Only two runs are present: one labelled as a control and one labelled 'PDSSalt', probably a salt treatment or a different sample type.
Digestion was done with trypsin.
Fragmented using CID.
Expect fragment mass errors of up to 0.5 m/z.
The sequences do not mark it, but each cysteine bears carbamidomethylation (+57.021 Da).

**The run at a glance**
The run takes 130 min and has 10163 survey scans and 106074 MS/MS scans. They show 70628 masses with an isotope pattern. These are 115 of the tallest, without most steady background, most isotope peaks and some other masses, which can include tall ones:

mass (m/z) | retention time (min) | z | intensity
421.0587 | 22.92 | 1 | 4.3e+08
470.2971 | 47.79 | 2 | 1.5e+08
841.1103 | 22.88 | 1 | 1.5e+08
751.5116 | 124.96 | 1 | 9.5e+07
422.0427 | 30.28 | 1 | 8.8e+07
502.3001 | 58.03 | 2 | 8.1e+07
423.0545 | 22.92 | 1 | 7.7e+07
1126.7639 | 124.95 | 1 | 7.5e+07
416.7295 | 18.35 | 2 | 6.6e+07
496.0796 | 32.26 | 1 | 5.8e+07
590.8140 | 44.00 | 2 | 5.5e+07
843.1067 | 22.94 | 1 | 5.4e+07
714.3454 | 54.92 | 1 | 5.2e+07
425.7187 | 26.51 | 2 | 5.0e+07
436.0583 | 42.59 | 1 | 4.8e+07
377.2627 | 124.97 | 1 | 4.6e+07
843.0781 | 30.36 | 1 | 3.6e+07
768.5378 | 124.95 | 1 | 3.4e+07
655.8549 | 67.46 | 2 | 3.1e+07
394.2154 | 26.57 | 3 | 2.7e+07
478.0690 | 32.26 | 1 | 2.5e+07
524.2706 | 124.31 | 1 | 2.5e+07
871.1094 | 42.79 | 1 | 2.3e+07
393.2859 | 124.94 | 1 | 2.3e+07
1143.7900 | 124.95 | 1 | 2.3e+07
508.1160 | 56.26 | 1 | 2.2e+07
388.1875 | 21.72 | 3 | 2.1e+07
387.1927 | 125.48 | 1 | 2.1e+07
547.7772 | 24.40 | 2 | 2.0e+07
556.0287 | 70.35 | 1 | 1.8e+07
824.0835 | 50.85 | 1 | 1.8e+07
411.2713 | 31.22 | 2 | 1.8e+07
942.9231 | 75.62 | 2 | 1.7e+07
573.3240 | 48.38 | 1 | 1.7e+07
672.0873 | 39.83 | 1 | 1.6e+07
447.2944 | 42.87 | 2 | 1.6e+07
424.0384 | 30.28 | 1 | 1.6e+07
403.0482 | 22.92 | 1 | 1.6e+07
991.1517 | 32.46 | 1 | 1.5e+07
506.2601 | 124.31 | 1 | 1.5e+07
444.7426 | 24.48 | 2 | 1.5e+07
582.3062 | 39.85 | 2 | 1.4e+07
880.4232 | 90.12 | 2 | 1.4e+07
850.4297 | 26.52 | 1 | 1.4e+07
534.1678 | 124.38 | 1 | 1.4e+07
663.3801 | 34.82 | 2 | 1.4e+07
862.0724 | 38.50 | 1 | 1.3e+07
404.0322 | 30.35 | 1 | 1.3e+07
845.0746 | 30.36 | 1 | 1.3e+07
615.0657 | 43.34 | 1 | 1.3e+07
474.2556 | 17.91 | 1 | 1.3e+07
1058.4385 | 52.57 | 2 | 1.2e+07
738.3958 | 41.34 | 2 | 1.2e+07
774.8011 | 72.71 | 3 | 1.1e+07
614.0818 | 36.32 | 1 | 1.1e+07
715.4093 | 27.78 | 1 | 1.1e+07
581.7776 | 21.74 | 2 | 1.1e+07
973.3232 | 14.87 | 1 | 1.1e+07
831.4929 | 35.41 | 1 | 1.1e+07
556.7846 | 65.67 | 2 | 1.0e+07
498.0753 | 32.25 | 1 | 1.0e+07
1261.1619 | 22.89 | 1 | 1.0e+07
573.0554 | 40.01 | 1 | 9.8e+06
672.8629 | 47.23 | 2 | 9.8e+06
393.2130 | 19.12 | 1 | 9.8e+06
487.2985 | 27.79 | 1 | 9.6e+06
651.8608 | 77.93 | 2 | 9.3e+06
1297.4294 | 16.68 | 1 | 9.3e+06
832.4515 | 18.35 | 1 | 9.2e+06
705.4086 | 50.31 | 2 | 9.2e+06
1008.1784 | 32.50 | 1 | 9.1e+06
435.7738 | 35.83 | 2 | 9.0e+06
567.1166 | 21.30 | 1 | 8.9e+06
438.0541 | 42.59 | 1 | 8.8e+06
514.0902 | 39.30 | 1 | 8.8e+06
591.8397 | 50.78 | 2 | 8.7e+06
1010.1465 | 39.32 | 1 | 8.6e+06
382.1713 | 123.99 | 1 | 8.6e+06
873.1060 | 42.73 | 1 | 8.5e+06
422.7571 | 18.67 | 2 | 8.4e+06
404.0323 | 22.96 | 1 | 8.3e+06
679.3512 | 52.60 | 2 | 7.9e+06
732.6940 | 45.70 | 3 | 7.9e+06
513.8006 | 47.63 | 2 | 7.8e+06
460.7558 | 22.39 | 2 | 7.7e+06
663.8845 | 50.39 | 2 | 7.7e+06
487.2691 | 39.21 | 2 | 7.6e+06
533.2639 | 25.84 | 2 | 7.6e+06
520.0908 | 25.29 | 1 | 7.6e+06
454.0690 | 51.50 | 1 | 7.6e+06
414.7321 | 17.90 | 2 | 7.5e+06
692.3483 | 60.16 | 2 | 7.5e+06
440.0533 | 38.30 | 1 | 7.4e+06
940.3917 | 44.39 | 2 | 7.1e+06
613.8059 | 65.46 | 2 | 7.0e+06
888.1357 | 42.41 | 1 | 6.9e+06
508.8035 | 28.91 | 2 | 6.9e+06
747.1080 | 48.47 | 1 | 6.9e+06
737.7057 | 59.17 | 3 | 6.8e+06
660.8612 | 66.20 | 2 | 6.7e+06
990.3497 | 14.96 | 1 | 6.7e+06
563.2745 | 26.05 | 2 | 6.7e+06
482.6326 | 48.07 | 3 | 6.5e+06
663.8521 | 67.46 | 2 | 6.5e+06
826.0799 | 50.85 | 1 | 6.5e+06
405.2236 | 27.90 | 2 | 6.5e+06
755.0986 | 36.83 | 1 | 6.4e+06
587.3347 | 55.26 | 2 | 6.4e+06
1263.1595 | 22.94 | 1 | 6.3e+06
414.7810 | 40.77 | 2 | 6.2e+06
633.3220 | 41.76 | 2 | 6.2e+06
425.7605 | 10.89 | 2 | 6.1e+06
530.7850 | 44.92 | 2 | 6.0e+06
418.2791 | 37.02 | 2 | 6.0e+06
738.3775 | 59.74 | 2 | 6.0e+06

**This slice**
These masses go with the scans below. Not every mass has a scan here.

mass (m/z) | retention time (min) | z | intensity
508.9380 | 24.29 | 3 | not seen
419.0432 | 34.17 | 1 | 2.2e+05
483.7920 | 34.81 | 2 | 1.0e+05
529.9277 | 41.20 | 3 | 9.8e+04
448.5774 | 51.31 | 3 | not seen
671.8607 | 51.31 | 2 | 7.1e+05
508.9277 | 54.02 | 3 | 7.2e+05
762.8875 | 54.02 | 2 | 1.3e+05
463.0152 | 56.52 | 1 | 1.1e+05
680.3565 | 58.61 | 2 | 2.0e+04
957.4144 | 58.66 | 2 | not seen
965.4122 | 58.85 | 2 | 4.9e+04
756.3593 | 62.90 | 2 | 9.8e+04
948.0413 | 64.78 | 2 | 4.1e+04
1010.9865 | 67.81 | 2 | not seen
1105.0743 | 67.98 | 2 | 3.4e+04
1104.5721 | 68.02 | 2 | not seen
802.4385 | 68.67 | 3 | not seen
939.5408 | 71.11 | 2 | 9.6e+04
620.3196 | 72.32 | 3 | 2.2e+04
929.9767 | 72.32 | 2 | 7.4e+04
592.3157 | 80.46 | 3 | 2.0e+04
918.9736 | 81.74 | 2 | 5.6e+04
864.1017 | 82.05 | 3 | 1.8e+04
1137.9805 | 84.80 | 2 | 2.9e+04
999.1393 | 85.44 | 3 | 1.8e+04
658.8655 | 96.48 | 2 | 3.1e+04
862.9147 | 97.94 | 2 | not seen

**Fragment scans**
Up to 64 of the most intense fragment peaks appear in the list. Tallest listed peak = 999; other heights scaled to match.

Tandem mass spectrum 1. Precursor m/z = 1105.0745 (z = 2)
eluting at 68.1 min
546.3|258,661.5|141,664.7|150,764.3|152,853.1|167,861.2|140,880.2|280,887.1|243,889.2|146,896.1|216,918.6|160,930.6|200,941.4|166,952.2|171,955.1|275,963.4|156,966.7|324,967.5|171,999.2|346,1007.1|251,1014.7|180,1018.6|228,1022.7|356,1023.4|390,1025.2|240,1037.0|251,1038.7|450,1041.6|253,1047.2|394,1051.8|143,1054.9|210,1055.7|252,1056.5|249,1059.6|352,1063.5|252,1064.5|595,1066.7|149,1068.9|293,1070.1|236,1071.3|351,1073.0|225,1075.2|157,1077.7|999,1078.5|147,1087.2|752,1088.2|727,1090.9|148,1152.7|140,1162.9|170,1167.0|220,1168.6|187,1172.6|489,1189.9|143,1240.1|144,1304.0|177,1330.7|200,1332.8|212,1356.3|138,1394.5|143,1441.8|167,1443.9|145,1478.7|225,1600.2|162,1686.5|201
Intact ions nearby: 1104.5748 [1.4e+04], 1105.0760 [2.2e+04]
Candidate peptides: {"FENTSDALSAATLLIDSKPSK with an M+1 precursor": 0.60}
Ions assigned: y11 1172.6, y19^2 966.7, y5 546.3, y13 1330.7, y14 1443.9, y6 661.5, b8-NH3 861.2

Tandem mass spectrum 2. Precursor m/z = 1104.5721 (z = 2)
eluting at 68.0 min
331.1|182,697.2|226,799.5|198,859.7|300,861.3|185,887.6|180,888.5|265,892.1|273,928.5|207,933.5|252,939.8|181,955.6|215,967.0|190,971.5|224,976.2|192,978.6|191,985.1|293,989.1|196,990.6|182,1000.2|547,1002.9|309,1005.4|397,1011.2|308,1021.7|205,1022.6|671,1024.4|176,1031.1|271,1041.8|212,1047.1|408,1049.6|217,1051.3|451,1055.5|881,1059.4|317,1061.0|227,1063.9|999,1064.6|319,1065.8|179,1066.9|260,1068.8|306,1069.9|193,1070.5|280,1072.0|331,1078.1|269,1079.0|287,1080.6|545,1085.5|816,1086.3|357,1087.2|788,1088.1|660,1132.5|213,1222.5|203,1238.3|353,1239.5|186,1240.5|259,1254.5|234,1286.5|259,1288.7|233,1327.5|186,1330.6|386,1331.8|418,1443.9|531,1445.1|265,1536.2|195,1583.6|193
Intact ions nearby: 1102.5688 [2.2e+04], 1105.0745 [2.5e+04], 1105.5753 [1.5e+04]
Candidate peptides: {"FENTSDALSAATLLIDSKPSK": 0.90}
Ions assigned: y14 1443.9, y13 1330.6, y20^2 1031.1, y14 isotope 1445.1, b8-NH3 861.3, y3 331.1, y8 887.6

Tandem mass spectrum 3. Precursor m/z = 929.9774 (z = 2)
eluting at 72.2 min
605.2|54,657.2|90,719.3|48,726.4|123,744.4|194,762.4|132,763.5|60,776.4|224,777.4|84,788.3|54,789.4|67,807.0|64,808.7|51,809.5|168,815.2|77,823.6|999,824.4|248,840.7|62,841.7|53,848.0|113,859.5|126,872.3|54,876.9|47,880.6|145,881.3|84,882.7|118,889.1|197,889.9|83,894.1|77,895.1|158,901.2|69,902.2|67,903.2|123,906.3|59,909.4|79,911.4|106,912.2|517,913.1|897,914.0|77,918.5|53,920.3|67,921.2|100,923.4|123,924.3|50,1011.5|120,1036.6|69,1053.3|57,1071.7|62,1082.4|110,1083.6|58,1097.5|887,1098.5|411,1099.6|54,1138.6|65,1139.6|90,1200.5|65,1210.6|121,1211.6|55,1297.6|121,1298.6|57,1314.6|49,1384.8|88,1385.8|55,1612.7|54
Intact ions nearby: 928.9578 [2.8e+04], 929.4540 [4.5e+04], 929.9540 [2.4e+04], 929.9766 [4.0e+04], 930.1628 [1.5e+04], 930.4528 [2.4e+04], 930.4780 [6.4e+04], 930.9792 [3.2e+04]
Candidate peptides: {"VFVESSLPVIEYYDAK": 0.99}
Ions assigned: y9 1097.5, y9 isotope 1098.5, b7-H2O 744.4, y15^2 880.6, b7 762.4, b8 859.5, y10 1210.6, y11 1297.6, precursor-H2O^2 921.2, y12 1384.8, b11 1200.5, y14^2 807.0, b7 isotope 763.5, y11 isotope 1298.6, y10 isotope 1211.6, y12 isotope 1385.8, y14 1612.7, y6 788.3

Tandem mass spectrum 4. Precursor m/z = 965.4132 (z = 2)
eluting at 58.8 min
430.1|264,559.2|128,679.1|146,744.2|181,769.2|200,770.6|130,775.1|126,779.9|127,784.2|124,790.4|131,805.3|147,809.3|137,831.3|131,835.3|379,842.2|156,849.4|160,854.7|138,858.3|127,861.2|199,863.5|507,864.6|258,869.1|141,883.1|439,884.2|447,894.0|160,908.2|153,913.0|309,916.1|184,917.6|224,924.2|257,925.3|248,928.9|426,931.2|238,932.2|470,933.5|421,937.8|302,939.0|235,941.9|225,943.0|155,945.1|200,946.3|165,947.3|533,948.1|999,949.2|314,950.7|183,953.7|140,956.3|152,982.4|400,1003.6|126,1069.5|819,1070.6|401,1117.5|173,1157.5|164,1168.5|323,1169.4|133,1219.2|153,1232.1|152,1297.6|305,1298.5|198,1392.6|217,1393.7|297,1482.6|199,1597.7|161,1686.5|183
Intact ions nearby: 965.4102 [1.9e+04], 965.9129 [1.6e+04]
Candidate peptides: {"GM(ox)QDGQEVSFFEEGEPK": 0.99}
Ions assigned: b9 948.1, y9 1069.5, y15^2 863.5, y9 isotope 1070.6, y8 982.4, y7 835.3, y10 1168.5, b9 isotope 949.2, y11 1297.6, y4 or b4-H2O 430.1, b9-NH3 931.2, b8 861.2, y13 1482.6, y11 isotope 1298.5, b15 1686.5, b7-H2O 744.2, y14 1597.7, precursor-H2O^2 956.3, y10 isotope 1169.4, y5 559.2

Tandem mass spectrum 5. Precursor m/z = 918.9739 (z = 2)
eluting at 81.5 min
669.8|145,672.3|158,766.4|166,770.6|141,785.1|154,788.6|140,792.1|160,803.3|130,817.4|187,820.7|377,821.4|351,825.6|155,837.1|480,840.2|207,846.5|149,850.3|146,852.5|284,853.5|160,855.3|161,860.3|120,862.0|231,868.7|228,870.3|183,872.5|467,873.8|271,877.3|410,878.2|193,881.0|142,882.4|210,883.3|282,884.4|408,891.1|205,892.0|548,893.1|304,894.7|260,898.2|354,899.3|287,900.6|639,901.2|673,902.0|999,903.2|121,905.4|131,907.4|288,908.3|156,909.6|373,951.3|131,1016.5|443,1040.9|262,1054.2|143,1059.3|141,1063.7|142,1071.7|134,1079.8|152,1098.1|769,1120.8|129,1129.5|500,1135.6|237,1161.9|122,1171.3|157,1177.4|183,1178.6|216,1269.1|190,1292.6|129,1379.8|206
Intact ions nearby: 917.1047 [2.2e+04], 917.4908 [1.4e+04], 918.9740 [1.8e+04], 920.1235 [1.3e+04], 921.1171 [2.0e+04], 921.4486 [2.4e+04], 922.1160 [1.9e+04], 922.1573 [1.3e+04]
Candidate peptides: {"SALVSSYITPVDFFYK": 0.90}
Ions assigned: y9 1129.5, y8 1016.5, precursor-H2O^2 909.6, y14^2 840.2, y11 1379.8, y10 1292.6

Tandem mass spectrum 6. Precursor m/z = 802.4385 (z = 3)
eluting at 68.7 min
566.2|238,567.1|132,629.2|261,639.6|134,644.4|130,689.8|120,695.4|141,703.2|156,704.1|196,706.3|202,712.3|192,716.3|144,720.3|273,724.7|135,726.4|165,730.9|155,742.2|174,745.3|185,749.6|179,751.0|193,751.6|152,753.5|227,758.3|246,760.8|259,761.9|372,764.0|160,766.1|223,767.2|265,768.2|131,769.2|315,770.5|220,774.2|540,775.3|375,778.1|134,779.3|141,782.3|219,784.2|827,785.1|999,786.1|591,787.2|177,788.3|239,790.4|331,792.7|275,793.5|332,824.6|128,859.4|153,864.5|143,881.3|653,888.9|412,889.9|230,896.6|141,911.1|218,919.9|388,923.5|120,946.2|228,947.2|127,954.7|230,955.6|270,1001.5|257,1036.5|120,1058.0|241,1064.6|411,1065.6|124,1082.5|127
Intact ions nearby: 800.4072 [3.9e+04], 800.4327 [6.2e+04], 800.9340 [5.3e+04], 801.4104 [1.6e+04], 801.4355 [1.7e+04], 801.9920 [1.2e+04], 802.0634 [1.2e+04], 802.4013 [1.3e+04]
Candidate peptides: {"LRQEILAVLGPDAAVTEPDLER": 0.90}
Ions assigned: b15^2 774.2, b17^2 888.9, y5 629.2, y6 758.3, b6 753.5, y7 859.4, b14^2 724.7, b7 or b16^2 824.6, b9 1036.5, b8 923.5

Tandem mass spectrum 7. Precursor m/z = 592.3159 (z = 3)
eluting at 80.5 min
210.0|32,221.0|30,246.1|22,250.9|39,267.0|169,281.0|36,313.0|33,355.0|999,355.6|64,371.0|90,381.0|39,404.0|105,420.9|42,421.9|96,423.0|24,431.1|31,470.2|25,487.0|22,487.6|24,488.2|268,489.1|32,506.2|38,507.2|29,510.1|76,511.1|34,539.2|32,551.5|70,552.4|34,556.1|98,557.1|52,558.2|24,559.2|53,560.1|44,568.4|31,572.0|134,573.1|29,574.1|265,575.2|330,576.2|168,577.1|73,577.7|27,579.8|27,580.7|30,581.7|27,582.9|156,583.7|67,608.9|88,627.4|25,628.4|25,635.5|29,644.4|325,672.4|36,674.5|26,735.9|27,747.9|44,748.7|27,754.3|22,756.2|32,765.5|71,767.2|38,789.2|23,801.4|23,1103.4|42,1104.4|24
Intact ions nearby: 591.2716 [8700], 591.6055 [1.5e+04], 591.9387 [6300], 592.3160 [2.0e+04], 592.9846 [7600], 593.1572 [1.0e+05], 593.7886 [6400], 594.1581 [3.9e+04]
Candidate peptides: {"LEYLAAEALELAGNAAR": 0.90}
Ions assigned: b12^2 644.4, y5 488.2, b11^2 608.9, y6 559.2, y7 672.4, y5 isotope 489.1, y8 801.4, y2 246.1

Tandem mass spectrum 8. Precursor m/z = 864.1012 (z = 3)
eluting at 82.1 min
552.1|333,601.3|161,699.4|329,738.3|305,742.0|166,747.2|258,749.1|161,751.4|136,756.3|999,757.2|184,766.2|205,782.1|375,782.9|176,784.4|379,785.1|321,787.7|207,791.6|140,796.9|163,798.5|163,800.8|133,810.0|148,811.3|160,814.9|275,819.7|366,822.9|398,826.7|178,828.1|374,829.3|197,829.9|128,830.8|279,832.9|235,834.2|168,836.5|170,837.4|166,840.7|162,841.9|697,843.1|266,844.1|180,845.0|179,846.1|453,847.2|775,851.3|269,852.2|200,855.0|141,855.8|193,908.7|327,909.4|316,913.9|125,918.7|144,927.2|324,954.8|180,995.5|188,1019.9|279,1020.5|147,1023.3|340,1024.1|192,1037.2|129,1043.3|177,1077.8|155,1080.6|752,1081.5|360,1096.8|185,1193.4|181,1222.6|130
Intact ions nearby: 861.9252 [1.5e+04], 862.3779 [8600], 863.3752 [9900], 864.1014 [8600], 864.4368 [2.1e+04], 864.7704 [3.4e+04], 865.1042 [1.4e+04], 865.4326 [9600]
Candidate peptides: {"FRPSIPLSQEELLGDGIWDFDR": 0.99}
Ions assigned: b13^2 756.3, y14^2 847.2, y9 1080.6, b15^2 841.9, b14^2 784.4, y9 isotope 1081.5, y8 1023.3, y4 552.1, b12^2 699.4, y7 908.7, b17^2 927.2, y5 738.3, y6 851.3, y17^2 995.5, y10 1193.4, b5 601.3, b7 811.3, b19^2 1077.8

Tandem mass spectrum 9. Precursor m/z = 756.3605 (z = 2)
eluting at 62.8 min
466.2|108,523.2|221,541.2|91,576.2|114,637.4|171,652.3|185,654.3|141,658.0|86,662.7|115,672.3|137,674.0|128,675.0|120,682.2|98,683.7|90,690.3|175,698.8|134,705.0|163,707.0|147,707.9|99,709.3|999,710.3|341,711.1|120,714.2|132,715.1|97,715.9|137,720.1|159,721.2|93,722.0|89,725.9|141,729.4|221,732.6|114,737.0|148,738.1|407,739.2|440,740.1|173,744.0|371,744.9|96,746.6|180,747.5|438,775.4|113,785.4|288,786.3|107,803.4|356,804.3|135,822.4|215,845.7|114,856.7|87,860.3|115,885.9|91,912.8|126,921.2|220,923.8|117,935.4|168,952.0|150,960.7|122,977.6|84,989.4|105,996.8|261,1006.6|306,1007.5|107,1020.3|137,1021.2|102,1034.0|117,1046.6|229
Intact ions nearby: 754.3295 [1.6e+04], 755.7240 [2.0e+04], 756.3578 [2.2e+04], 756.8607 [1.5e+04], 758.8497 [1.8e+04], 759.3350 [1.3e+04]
Candidate peptides: {"GFGDEALIGEGSFGR": 0.99}
Ions assigned: y7 709.3, precursor-H2O^2 747.5, b8 803.4, y7 isotope 710.3, y10 1006.6, b8-H2O 785.4, b11 1046.6, y5 523.2, y8 822.4, y6 652.3, b7 690.3, y9 935.4, b7-H2O 672.3, b8 isotope 804.3, y4 466.2, b8-H2O isotope 786.3, y10 isotope 1007.5, b10 989.4

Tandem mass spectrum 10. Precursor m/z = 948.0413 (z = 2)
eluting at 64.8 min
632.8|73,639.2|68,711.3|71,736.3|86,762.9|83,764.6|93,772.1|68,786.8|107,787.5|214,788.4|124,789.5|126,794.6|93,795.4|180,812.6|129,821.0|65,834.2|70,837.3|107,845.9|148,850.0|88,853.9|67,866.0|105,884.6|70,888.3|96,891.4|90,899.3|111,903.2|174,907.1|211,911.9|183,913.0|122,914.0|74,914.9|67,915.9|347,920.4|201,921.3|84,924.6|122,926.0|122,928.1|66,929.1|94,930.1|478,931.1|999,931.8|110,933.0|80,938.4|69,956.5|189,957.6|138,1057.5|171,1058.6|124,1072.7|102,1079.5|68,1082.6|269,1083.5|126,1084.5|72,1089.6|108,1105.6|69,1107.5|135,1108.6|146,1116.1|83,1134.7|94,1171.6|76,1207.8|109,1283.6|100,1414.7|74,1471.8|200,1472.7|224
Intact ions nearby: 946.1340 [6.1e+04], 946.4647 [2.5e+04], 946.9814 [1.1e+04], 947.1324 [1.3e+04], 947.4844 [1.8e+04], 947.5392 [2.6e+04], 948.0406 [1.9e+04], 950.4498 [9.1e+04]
Candidate peptides: {"LPLVGPM(ox)LTPPVSATSVAK with an M+1 precursor": 0.75}
Ions assigned: b15-H2O 1472.7, b9-H2O 920.4, y15 1471.8, y10 956.5, y11 1057.5, y10 isotope 957.6, y11 isotope 1058.6, b8 837.3, y15^2 736.3, b9-H2O isotope 921.3, y14 1414.7

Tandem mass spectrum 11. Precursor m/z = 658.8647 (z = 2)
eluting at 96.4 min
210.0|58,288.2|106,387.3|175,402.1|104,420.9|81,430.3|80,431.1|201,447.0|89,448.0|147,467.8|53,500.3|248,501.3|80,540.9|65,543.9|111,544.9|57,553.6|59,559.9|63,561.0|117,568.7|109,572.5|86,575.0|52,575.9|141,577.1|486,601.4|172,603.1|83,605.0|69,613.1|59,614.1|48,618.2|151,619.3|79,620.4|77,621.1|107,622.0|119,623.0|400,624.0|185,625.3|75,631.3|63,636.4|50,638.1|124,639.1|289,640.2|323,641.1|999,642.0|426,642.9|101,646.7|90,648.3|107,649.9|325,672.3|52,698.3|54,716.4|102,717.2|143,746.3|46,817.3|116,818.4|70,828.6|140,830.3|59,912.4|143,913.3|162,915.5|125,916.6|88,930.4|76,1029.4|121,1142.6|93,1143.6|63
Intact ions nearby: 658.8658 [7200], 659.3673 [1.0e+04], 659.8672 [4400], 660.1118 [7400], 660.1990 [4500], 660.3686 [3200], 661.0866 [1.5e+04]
Candidate peptides: {"(ac)-MDLSNLTLVLR": 0.99}
Ions assigned: precursor-H2O^2 649.9, y4 500.3, y3 387.3, y5 601.4, b8-NH3 913.3, b8-H2O 912.4, y7 828.6, y8 915.5, b9 1029.4, b7 817.3, y2 288.2, b3 402.1, b6 716.4, b10 1142.6, y8 isotope 916.6, y10^2 572.5, b5 603.1, y4 isotope 501.3, b8 930.4, b7 isotope 818.4, b6-H2O 698.3

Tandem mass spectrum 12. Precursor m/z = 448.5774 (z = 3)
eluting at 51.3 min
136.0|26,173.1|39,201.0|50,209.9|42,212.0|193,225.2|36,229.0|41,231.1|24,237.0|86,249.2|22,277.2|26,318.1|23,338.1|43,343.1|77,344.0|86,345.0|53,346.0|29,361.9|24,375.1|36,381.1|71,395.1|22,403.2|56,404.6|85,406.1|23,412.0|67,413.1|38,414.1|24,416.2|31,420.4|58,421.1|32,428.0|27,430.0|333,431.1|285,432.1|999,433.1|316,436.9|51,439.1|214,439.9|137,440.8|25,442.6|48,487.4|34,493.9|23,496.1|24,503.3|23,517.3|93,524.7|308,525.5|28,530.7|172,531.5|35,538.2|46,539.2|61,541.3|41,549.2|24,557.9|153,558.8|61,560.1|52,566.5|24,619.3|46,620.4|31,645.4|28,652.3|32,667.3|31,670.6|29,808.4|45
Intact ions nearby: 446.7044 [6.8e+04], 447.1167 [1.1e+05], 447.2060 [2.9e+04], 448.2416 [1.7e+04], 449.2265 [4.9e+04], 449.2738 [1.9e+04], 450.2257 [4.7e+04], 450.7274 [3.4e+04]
Candidate peptides: {"VEPLVNMGQISR with an M+1 precursor": 0.90}
Ions assigned: b4 439.1, y10^2 557.9, b2 229.0, b6 652.3, y4 503.3

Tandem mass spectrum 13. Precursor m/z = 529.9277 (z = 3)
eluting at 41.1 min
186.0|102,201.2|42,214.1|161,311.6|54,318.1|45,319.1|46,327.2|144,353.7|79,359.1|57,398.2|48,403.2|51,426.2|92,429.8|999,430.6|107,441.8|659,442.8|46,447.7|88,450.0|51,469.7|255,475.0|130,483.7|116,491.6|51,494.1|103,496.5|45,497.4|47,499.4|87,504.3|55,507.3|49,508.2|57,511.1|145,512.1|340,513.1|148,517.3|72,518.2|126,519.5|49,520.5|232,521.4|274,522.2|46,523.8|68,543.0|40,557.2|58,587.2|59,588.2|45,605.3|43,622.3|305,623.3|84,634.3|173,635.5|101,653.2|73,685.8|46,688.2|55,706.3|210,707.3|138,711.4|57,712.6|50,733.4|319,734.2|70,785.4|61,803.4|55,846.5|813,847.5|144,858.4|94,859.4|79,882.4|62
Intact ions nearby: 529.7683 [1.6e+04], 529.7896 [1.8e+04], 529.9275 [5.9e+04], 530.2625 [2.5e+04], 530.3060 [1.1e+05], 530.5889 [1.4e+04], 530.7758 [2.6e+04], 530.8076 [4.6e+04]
Candidate peptides: {"FKEVSDPYFQEAK": 0.99}
Ions assigned: y7^2 441.8, y5 622.3, b6 706.3, b8^2 483.7, y8^2 499.4, y5 isotope 623.3, b6^2 353.7, y7 882.4, b9^2 557.2, b7 803.4, b4 504.3, b11^2 685.8, y5-NH3 605.3

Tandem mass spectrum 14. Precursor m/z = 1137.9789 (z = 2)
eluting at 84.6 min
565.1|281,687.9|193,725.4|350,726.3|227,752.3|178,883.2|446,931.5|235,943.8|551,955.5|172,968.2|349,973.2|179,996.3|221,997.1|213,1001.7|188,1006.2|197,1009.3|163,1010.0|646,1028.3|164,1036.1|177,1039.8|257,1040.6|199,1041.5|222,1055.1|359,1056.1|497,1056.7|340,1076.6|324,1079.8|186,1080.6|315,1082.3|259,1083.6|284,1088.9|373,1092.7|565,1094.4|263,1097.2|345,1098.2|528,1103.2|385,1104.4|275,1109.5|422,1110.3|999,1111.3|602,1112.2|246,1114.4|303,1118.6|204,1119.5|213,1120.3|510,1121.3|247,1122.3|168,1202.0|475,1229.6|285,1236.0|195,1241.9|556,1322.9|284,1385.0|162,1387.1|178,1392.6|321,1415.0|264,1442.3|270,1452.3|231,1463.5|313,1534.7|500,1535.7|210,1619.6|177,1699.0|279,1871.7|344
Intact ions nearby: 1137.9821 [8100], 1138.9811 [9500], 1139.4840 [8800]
Candidate peptides: {"FDDEAYAAYDELFSYACPK": 0.90}
Ions assigned: y13 1534.7, b8 883.2, y6 725.4, b16 1871.7, y11 1392.6, y12 1463.5, y9 1114.4, y10 1229.6, y13 isotope 1535.7, y11-H2O^2 687.9, b14-H2O 1619.6, b9-H2O 1028.3

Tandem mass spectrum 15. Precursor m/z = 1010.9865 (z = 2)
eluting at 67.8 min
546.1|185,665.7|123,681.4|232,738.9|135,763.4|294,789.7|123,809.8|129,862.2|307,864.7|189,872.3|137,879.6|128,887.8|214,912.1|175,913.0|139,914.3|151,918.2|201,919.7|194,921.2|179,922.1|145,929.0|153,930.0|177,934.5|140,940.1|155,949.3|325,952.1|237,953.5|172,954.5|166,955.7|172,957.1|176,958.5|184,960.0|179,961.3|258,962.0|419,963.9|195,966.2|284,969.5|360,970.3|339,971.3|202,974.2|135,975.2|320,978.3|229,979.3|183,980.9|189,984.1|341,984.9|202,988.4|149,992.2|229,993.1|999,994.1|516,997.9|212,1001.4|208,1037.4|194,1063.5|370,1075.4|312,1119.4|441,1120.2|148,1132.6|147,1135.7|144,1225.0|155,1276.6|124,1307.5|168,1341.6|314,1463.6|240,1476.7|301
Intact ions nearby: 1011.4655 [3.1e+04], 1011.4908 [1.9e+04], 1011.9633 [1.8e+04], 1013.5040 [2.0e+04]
Candidate peptides: {"EIDSIGDDLNSVSSSIGGGAK": 0.90}
Ions assigned: y12 1063.5, y11 949.3, y10 862.2, y9 763.4, y16 1463.6, b9 958.5

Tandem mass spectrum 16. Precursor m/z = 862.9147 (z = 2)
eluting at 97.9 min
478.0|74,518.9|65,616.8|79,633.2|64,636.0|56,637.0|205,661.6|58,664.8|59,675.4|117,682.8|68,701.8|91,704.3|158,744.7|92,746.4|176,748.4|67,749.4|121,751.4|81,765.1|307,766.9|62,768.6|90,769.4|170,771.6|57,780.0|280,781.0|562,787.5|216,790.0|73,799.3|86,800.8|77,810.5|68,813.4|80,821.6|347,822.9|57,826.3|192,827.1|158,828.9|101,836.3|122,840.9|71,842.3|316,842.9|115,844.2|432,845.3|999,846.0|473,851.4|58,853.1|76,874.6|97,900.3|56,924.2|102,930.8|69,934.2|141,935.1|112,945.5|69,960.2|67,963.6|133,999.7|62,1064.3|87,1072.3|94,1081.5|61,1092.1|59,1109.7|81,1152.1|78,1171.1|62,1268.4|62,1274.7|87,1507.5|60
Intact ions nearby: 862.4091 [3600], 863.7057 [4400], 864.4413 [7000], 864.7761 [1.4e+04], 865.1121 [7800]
Candidate peptides: {"FQPFLLQAM(ox)DELQE": 0.90}
Ions assigned: b6 746.4, b7 874.6, b8 945.5, y7 851.4

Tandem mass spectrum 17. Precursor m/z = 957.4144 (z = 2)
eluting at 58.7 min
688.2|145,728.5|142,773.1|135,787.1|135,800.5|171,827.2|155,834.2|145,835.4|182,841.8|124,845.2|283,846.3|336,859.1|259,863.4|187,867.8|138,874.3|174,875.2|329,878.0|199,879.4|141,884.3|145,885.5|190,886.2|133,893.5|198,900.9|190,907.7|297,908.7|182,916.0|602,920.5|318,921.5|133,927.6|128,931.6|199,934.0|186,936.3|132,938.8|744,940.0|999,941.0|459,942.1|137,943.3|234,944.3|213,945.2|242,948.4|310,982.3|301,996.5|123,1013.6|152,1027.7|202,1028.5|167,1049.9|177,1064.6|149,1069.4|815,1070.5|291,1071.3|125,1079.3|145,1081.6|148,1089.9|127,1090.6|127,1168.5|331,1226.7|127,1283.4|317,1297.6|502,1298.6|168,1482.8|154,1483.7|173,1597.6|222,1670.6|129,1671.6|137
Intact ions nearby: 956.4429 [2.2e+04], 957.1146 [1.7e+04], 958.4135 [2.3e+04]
Relative to scan 4, this peptide measures about 16.00 Da lighter. Shared peaks include that scan's y7, y8, y9, y10, y11, y14 and y15^2. Shifted by that mass: that scan's b8 to 845.2, b15 to 1670.6.
Candidate peptides: {"GMQDGQEVSFFEEGEPK": 0.99}
Ions assigned: y9 1069.4, y11 1297.6, y10 1168.5, precursor-H2O^2 948.4, y8 982.3, y9 isotope 1070.5, b8 845.2, y14 1597.6, y15^2 863.4, y7 835.4, y11 isotope 1298.6, b8-H2O 827.2, y6 688.2, b10 1079.3, b15 isotope 1671.6, b15 1670.6

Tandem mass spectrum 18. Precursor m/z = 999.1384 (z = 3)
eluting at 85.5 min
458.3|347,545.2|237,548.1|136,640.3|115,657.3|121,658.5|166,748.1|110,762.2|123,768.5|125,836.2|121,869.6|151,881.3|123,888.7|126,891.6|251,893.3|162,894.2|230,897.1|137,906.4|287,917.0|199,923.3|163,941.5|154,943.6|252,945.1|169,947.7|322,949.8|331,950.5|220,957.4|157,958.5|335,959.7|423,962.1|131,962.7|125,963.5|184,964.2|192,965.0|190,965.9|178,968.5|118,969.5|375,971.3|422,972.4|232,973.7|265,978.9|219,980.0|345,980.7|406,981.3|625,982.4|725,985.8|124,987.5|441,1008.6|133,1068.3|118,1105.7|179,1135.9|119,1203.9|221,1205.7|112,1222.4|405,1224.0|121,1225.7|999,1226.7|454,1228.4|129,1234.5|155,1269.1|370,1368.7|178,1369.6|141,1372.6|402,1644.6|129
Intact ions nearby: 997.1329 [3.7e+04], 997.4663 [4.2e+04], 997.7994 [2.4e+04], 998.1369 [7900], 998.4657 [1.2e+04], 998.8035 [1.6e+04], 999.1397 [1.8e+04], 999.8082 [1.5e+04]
Candidate peptides: {"YLGGIEDGYSALEYIDTQGYQLSPDAR with an M+1 precursor": 0.90}
Ions assigned: b22^2 1225.7, b23^2 1269.1, y4 458.3, y8 949.8, y5 545.2, b9-H2O 950.5, b13 1368.7, y6 658.5, y15-H2O^2 869.6, b13 isotope 1369.6, b15 1644.6, y7-H2O 768.5, b9 968.5, y6-H2O 640.3

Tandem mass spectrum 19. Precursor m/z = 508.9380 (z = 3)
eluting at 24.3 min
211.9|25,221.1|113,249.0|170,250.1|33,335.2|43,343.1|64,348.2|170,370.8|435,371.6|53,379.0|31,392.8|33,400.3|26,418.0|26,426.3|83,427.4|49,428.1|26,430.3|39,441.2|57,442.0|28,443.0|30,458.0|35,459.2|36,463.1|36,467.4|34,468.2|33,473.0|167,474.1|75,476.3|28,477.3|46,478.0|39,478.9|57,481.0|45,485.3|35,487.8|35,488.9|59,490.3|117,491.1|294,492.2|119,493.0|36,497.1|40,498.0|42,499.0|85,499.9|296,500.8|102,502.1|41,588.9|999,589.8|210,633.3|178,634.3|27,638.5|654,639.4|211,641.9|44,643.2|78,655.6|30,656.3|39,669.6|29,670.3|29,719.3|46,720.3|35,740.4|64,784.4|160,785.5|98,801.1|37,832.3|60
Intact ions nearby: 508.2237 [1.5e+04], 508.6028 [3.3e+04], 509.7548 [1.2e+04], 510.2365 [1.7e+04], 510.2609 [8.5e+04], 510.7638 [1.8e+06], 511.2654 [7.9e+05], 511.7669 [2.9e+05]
Candidate peptides: {"TFVPPQQGSHVQAK with an M+1 precursor": 0.60}
Ions assigned: y11^2 588.9, y12^2 638.5, b3 348.2, b2 249.0, a2 221.1, y12^3 426.3, b6 670.3

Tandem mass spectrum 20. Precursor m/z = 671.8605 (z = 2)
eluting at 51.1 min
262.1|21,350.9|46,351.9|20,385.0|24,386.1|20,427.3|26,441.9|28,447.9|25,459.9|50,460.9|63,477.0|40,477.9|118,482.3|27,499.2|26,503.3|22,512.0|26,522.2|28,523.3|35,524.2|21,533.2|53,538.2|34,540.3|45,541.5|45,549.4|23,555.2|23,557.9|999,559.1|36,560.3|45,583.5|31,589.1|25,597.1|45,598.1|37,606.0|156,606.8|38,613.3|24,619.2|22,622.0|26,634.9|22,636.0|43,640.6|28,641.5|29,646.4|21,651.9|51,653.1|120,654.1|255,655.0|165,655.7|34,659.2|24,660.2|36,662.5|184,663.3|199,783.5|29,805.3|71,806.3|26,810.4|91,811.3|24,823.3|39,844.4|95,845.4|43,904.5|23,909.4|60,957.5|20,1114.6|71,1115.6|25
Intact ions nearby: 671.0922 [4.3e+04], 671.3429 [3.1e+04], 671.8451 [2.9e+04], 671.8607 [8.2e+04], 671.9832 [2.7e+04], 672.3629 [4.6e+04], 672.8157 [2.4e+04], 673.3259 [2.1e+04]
Candidate peptides: {"VEPLVNMGQISR": 0.99}
Ions assigned: y10^2 557.9, precursor-H2O^2 662.5, y10 1114.6, y7 805.3, y5 560.3, b8-NH3 823.3, b5 538.2, b7 783.5, y7 isotope 806.3, y10 isotope 1115.6, y8 904.5, y4 503.3, y2 262.1

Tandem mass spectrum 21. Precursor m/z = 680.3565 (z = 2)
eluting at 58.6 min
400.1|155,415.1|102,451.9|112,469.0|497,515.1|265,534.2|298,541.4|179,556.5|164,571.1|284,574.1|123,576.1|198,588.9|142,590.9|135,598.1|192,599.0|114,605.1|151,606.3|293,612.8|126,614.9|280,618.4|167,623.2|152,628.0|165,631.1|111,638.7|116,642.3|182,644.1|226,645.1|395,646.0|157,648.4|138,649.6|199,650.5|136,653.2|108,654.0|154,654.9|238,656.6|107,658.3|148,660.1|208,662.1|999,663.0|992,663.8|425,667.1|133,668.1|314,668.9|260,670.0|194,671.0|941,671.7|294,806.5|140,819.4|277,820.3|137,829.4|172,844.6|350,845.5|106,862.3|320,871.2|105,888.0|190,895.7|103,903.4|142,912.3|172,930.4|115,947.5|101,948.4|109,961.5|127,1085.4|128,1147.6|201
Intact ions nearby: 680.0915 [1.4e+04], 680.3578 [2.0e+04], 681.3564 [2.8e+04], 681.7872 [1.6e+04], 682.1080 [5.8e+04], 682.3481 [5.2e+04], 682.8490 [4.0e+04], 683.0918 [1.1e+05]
Candidate peptides: {"MPALQGLDYPVR": 0.98}
Ions assigned: precursor-H2O^2 671.0, y4 534.2, y11^2 614.9, y7 819.4, b5 541.4, y7 isotope 820.3, y8 947.5

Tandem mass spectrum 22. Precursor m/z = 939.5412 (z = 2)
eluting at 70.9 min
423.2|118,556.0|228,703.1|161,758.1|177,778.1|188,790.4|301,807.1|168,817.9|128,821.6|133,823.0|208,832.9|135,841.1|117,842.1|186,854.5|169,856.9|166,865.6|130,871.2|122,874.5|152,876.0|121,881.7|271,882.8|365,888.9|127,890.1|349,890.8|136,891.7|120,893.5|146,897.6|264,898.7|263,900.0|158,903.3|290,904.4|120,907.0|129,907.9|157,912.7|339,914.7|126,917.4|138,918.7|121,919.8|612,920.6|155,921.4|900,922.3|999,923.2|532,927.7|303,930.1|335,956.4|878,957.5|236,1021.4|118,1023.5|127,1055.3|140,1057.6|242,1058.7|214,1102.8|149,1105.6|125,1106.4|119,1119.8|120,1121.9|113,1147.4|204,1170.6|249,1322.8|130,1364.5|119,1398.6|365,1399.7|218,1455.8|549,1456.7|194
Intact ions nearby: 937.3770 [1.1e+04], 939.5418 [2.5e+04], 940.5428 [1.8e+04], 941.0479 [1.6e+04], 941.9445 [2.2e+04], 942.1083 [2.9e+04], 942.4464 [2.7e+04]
Candidate peptides: {"LPLVGPMLTPPVSATSVAK": 0.90}
Ions assigned: b9 922.3, y10 956.4, y15 1455.8, b9 isotope 923.2, y18^2 882.8, y14 1398.6, precursor-H2O^2 930.1, y12 1170.6, y11 1057.6, y10 isotope 957.5, y14 isotope 1399.7, y16^2 778.1, b8 821.6, b4 423.2

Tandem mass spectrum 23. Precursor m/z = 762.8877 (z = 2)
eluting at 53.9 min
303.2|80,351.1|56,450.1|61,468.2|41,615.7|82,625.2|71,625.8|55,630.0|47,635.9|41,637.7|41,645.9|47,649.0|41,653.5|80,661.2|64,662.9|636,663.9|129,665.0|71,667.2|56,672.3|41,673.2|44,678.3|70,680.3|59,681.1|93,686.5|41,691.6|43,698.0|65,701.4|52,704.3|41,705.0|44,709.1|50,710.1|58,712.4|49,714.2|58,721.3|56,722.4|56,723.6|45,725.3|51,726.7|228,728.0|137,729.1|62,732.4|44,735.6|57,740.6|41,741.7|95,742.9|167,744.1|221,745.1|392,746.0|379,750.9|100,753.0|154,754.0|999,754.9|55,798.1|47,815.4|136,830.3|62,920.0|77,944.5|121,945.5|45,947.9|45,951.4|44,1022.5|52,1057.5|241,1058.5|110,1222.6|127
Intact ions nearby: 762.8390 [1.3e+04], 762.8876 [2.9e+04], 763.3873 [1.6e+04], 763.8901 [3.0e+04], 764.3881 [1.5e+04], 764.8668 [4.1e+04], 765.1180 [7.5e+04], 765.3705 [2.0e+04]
Candidate peptides: {"EAPAVIESYFDKR": 0.99}
Ions assigned: precursor-H2O^2 754.0, y11^2 662.9, y8 1057.5, y6 815.4, b11 1222.6, y7 944.5, y8 isotope 1058.5, y2 303.2, b5-H2O 450.1, b4-H2O 351.1, y7 isotope 945.5, b5 468.2

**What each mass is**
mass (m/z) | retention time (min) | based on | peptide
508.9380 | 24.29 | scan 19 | TFVPPQQGSHVQAK with an M+1 precursor (uncertain)
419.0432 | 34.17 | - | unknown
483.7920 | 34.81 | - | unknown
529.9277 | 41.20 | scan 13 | FKEVSDPYFQEAK
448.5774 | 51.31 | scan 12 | VEPLVNMGQISR with an M+1 precursor
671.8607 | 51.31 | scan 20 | VEPLVNMGQISR
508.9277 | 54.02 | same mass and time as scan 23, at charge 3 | EAPAVIESYFDKR
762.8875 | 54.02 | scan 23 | EAPAVIESYFDKR
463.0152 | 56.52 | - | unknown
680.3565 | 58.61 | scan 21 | MPALQGLDYPVR
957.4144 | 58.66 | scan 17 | GMQDGQEVSFFEEGEPK
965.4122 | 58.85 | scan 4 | GM(ox)QDGQEVSFFEEGEPK
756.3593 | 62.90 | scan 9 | GFGDEALIGEGSFGR
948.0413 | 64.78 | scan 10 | LPLVGPM(ox)LTPPVSATSVAK with an M+1 precursor (uncertain)
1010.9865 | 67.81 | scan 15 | EIDSIGDDLNSVSSSIGGGAK
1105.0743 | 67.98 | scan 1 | FENTSDALSAATLLIDSKPSK with an M+1 precursor (uncertain)
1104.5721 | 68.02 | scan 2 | FENTSDALSAATLLIDSKPSK
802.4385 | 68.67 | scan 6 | LRQEILAVLGPDAAVTEPDLER
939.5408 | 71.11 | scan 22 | LPLVGPMLTPPVSATSVAK
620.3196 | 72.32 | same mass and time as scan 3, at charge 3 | VFVESSLPVIEYYDAK
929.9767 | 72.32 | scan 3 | VFVESSLPVIEYYDAK
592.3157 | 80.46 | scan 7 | LEYLAAEALELAGNAAR
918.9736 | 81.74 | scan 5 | SALVSSYITPVDFFYK
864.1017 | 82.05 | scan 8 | FRPSIPLSQEELLGDGIWDFDR
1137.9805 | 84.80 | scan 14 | FDDEAYAAYDELFSYACPK
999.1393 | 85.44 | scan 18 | YLGGIEDGYSALEYIDTQGYQLSPDAR with an M+1 precursor
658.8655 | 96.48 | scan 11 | (ac)-MDLSNLTLVLR
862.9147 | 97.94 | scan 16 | FQPFLLQAM(ox)DELQE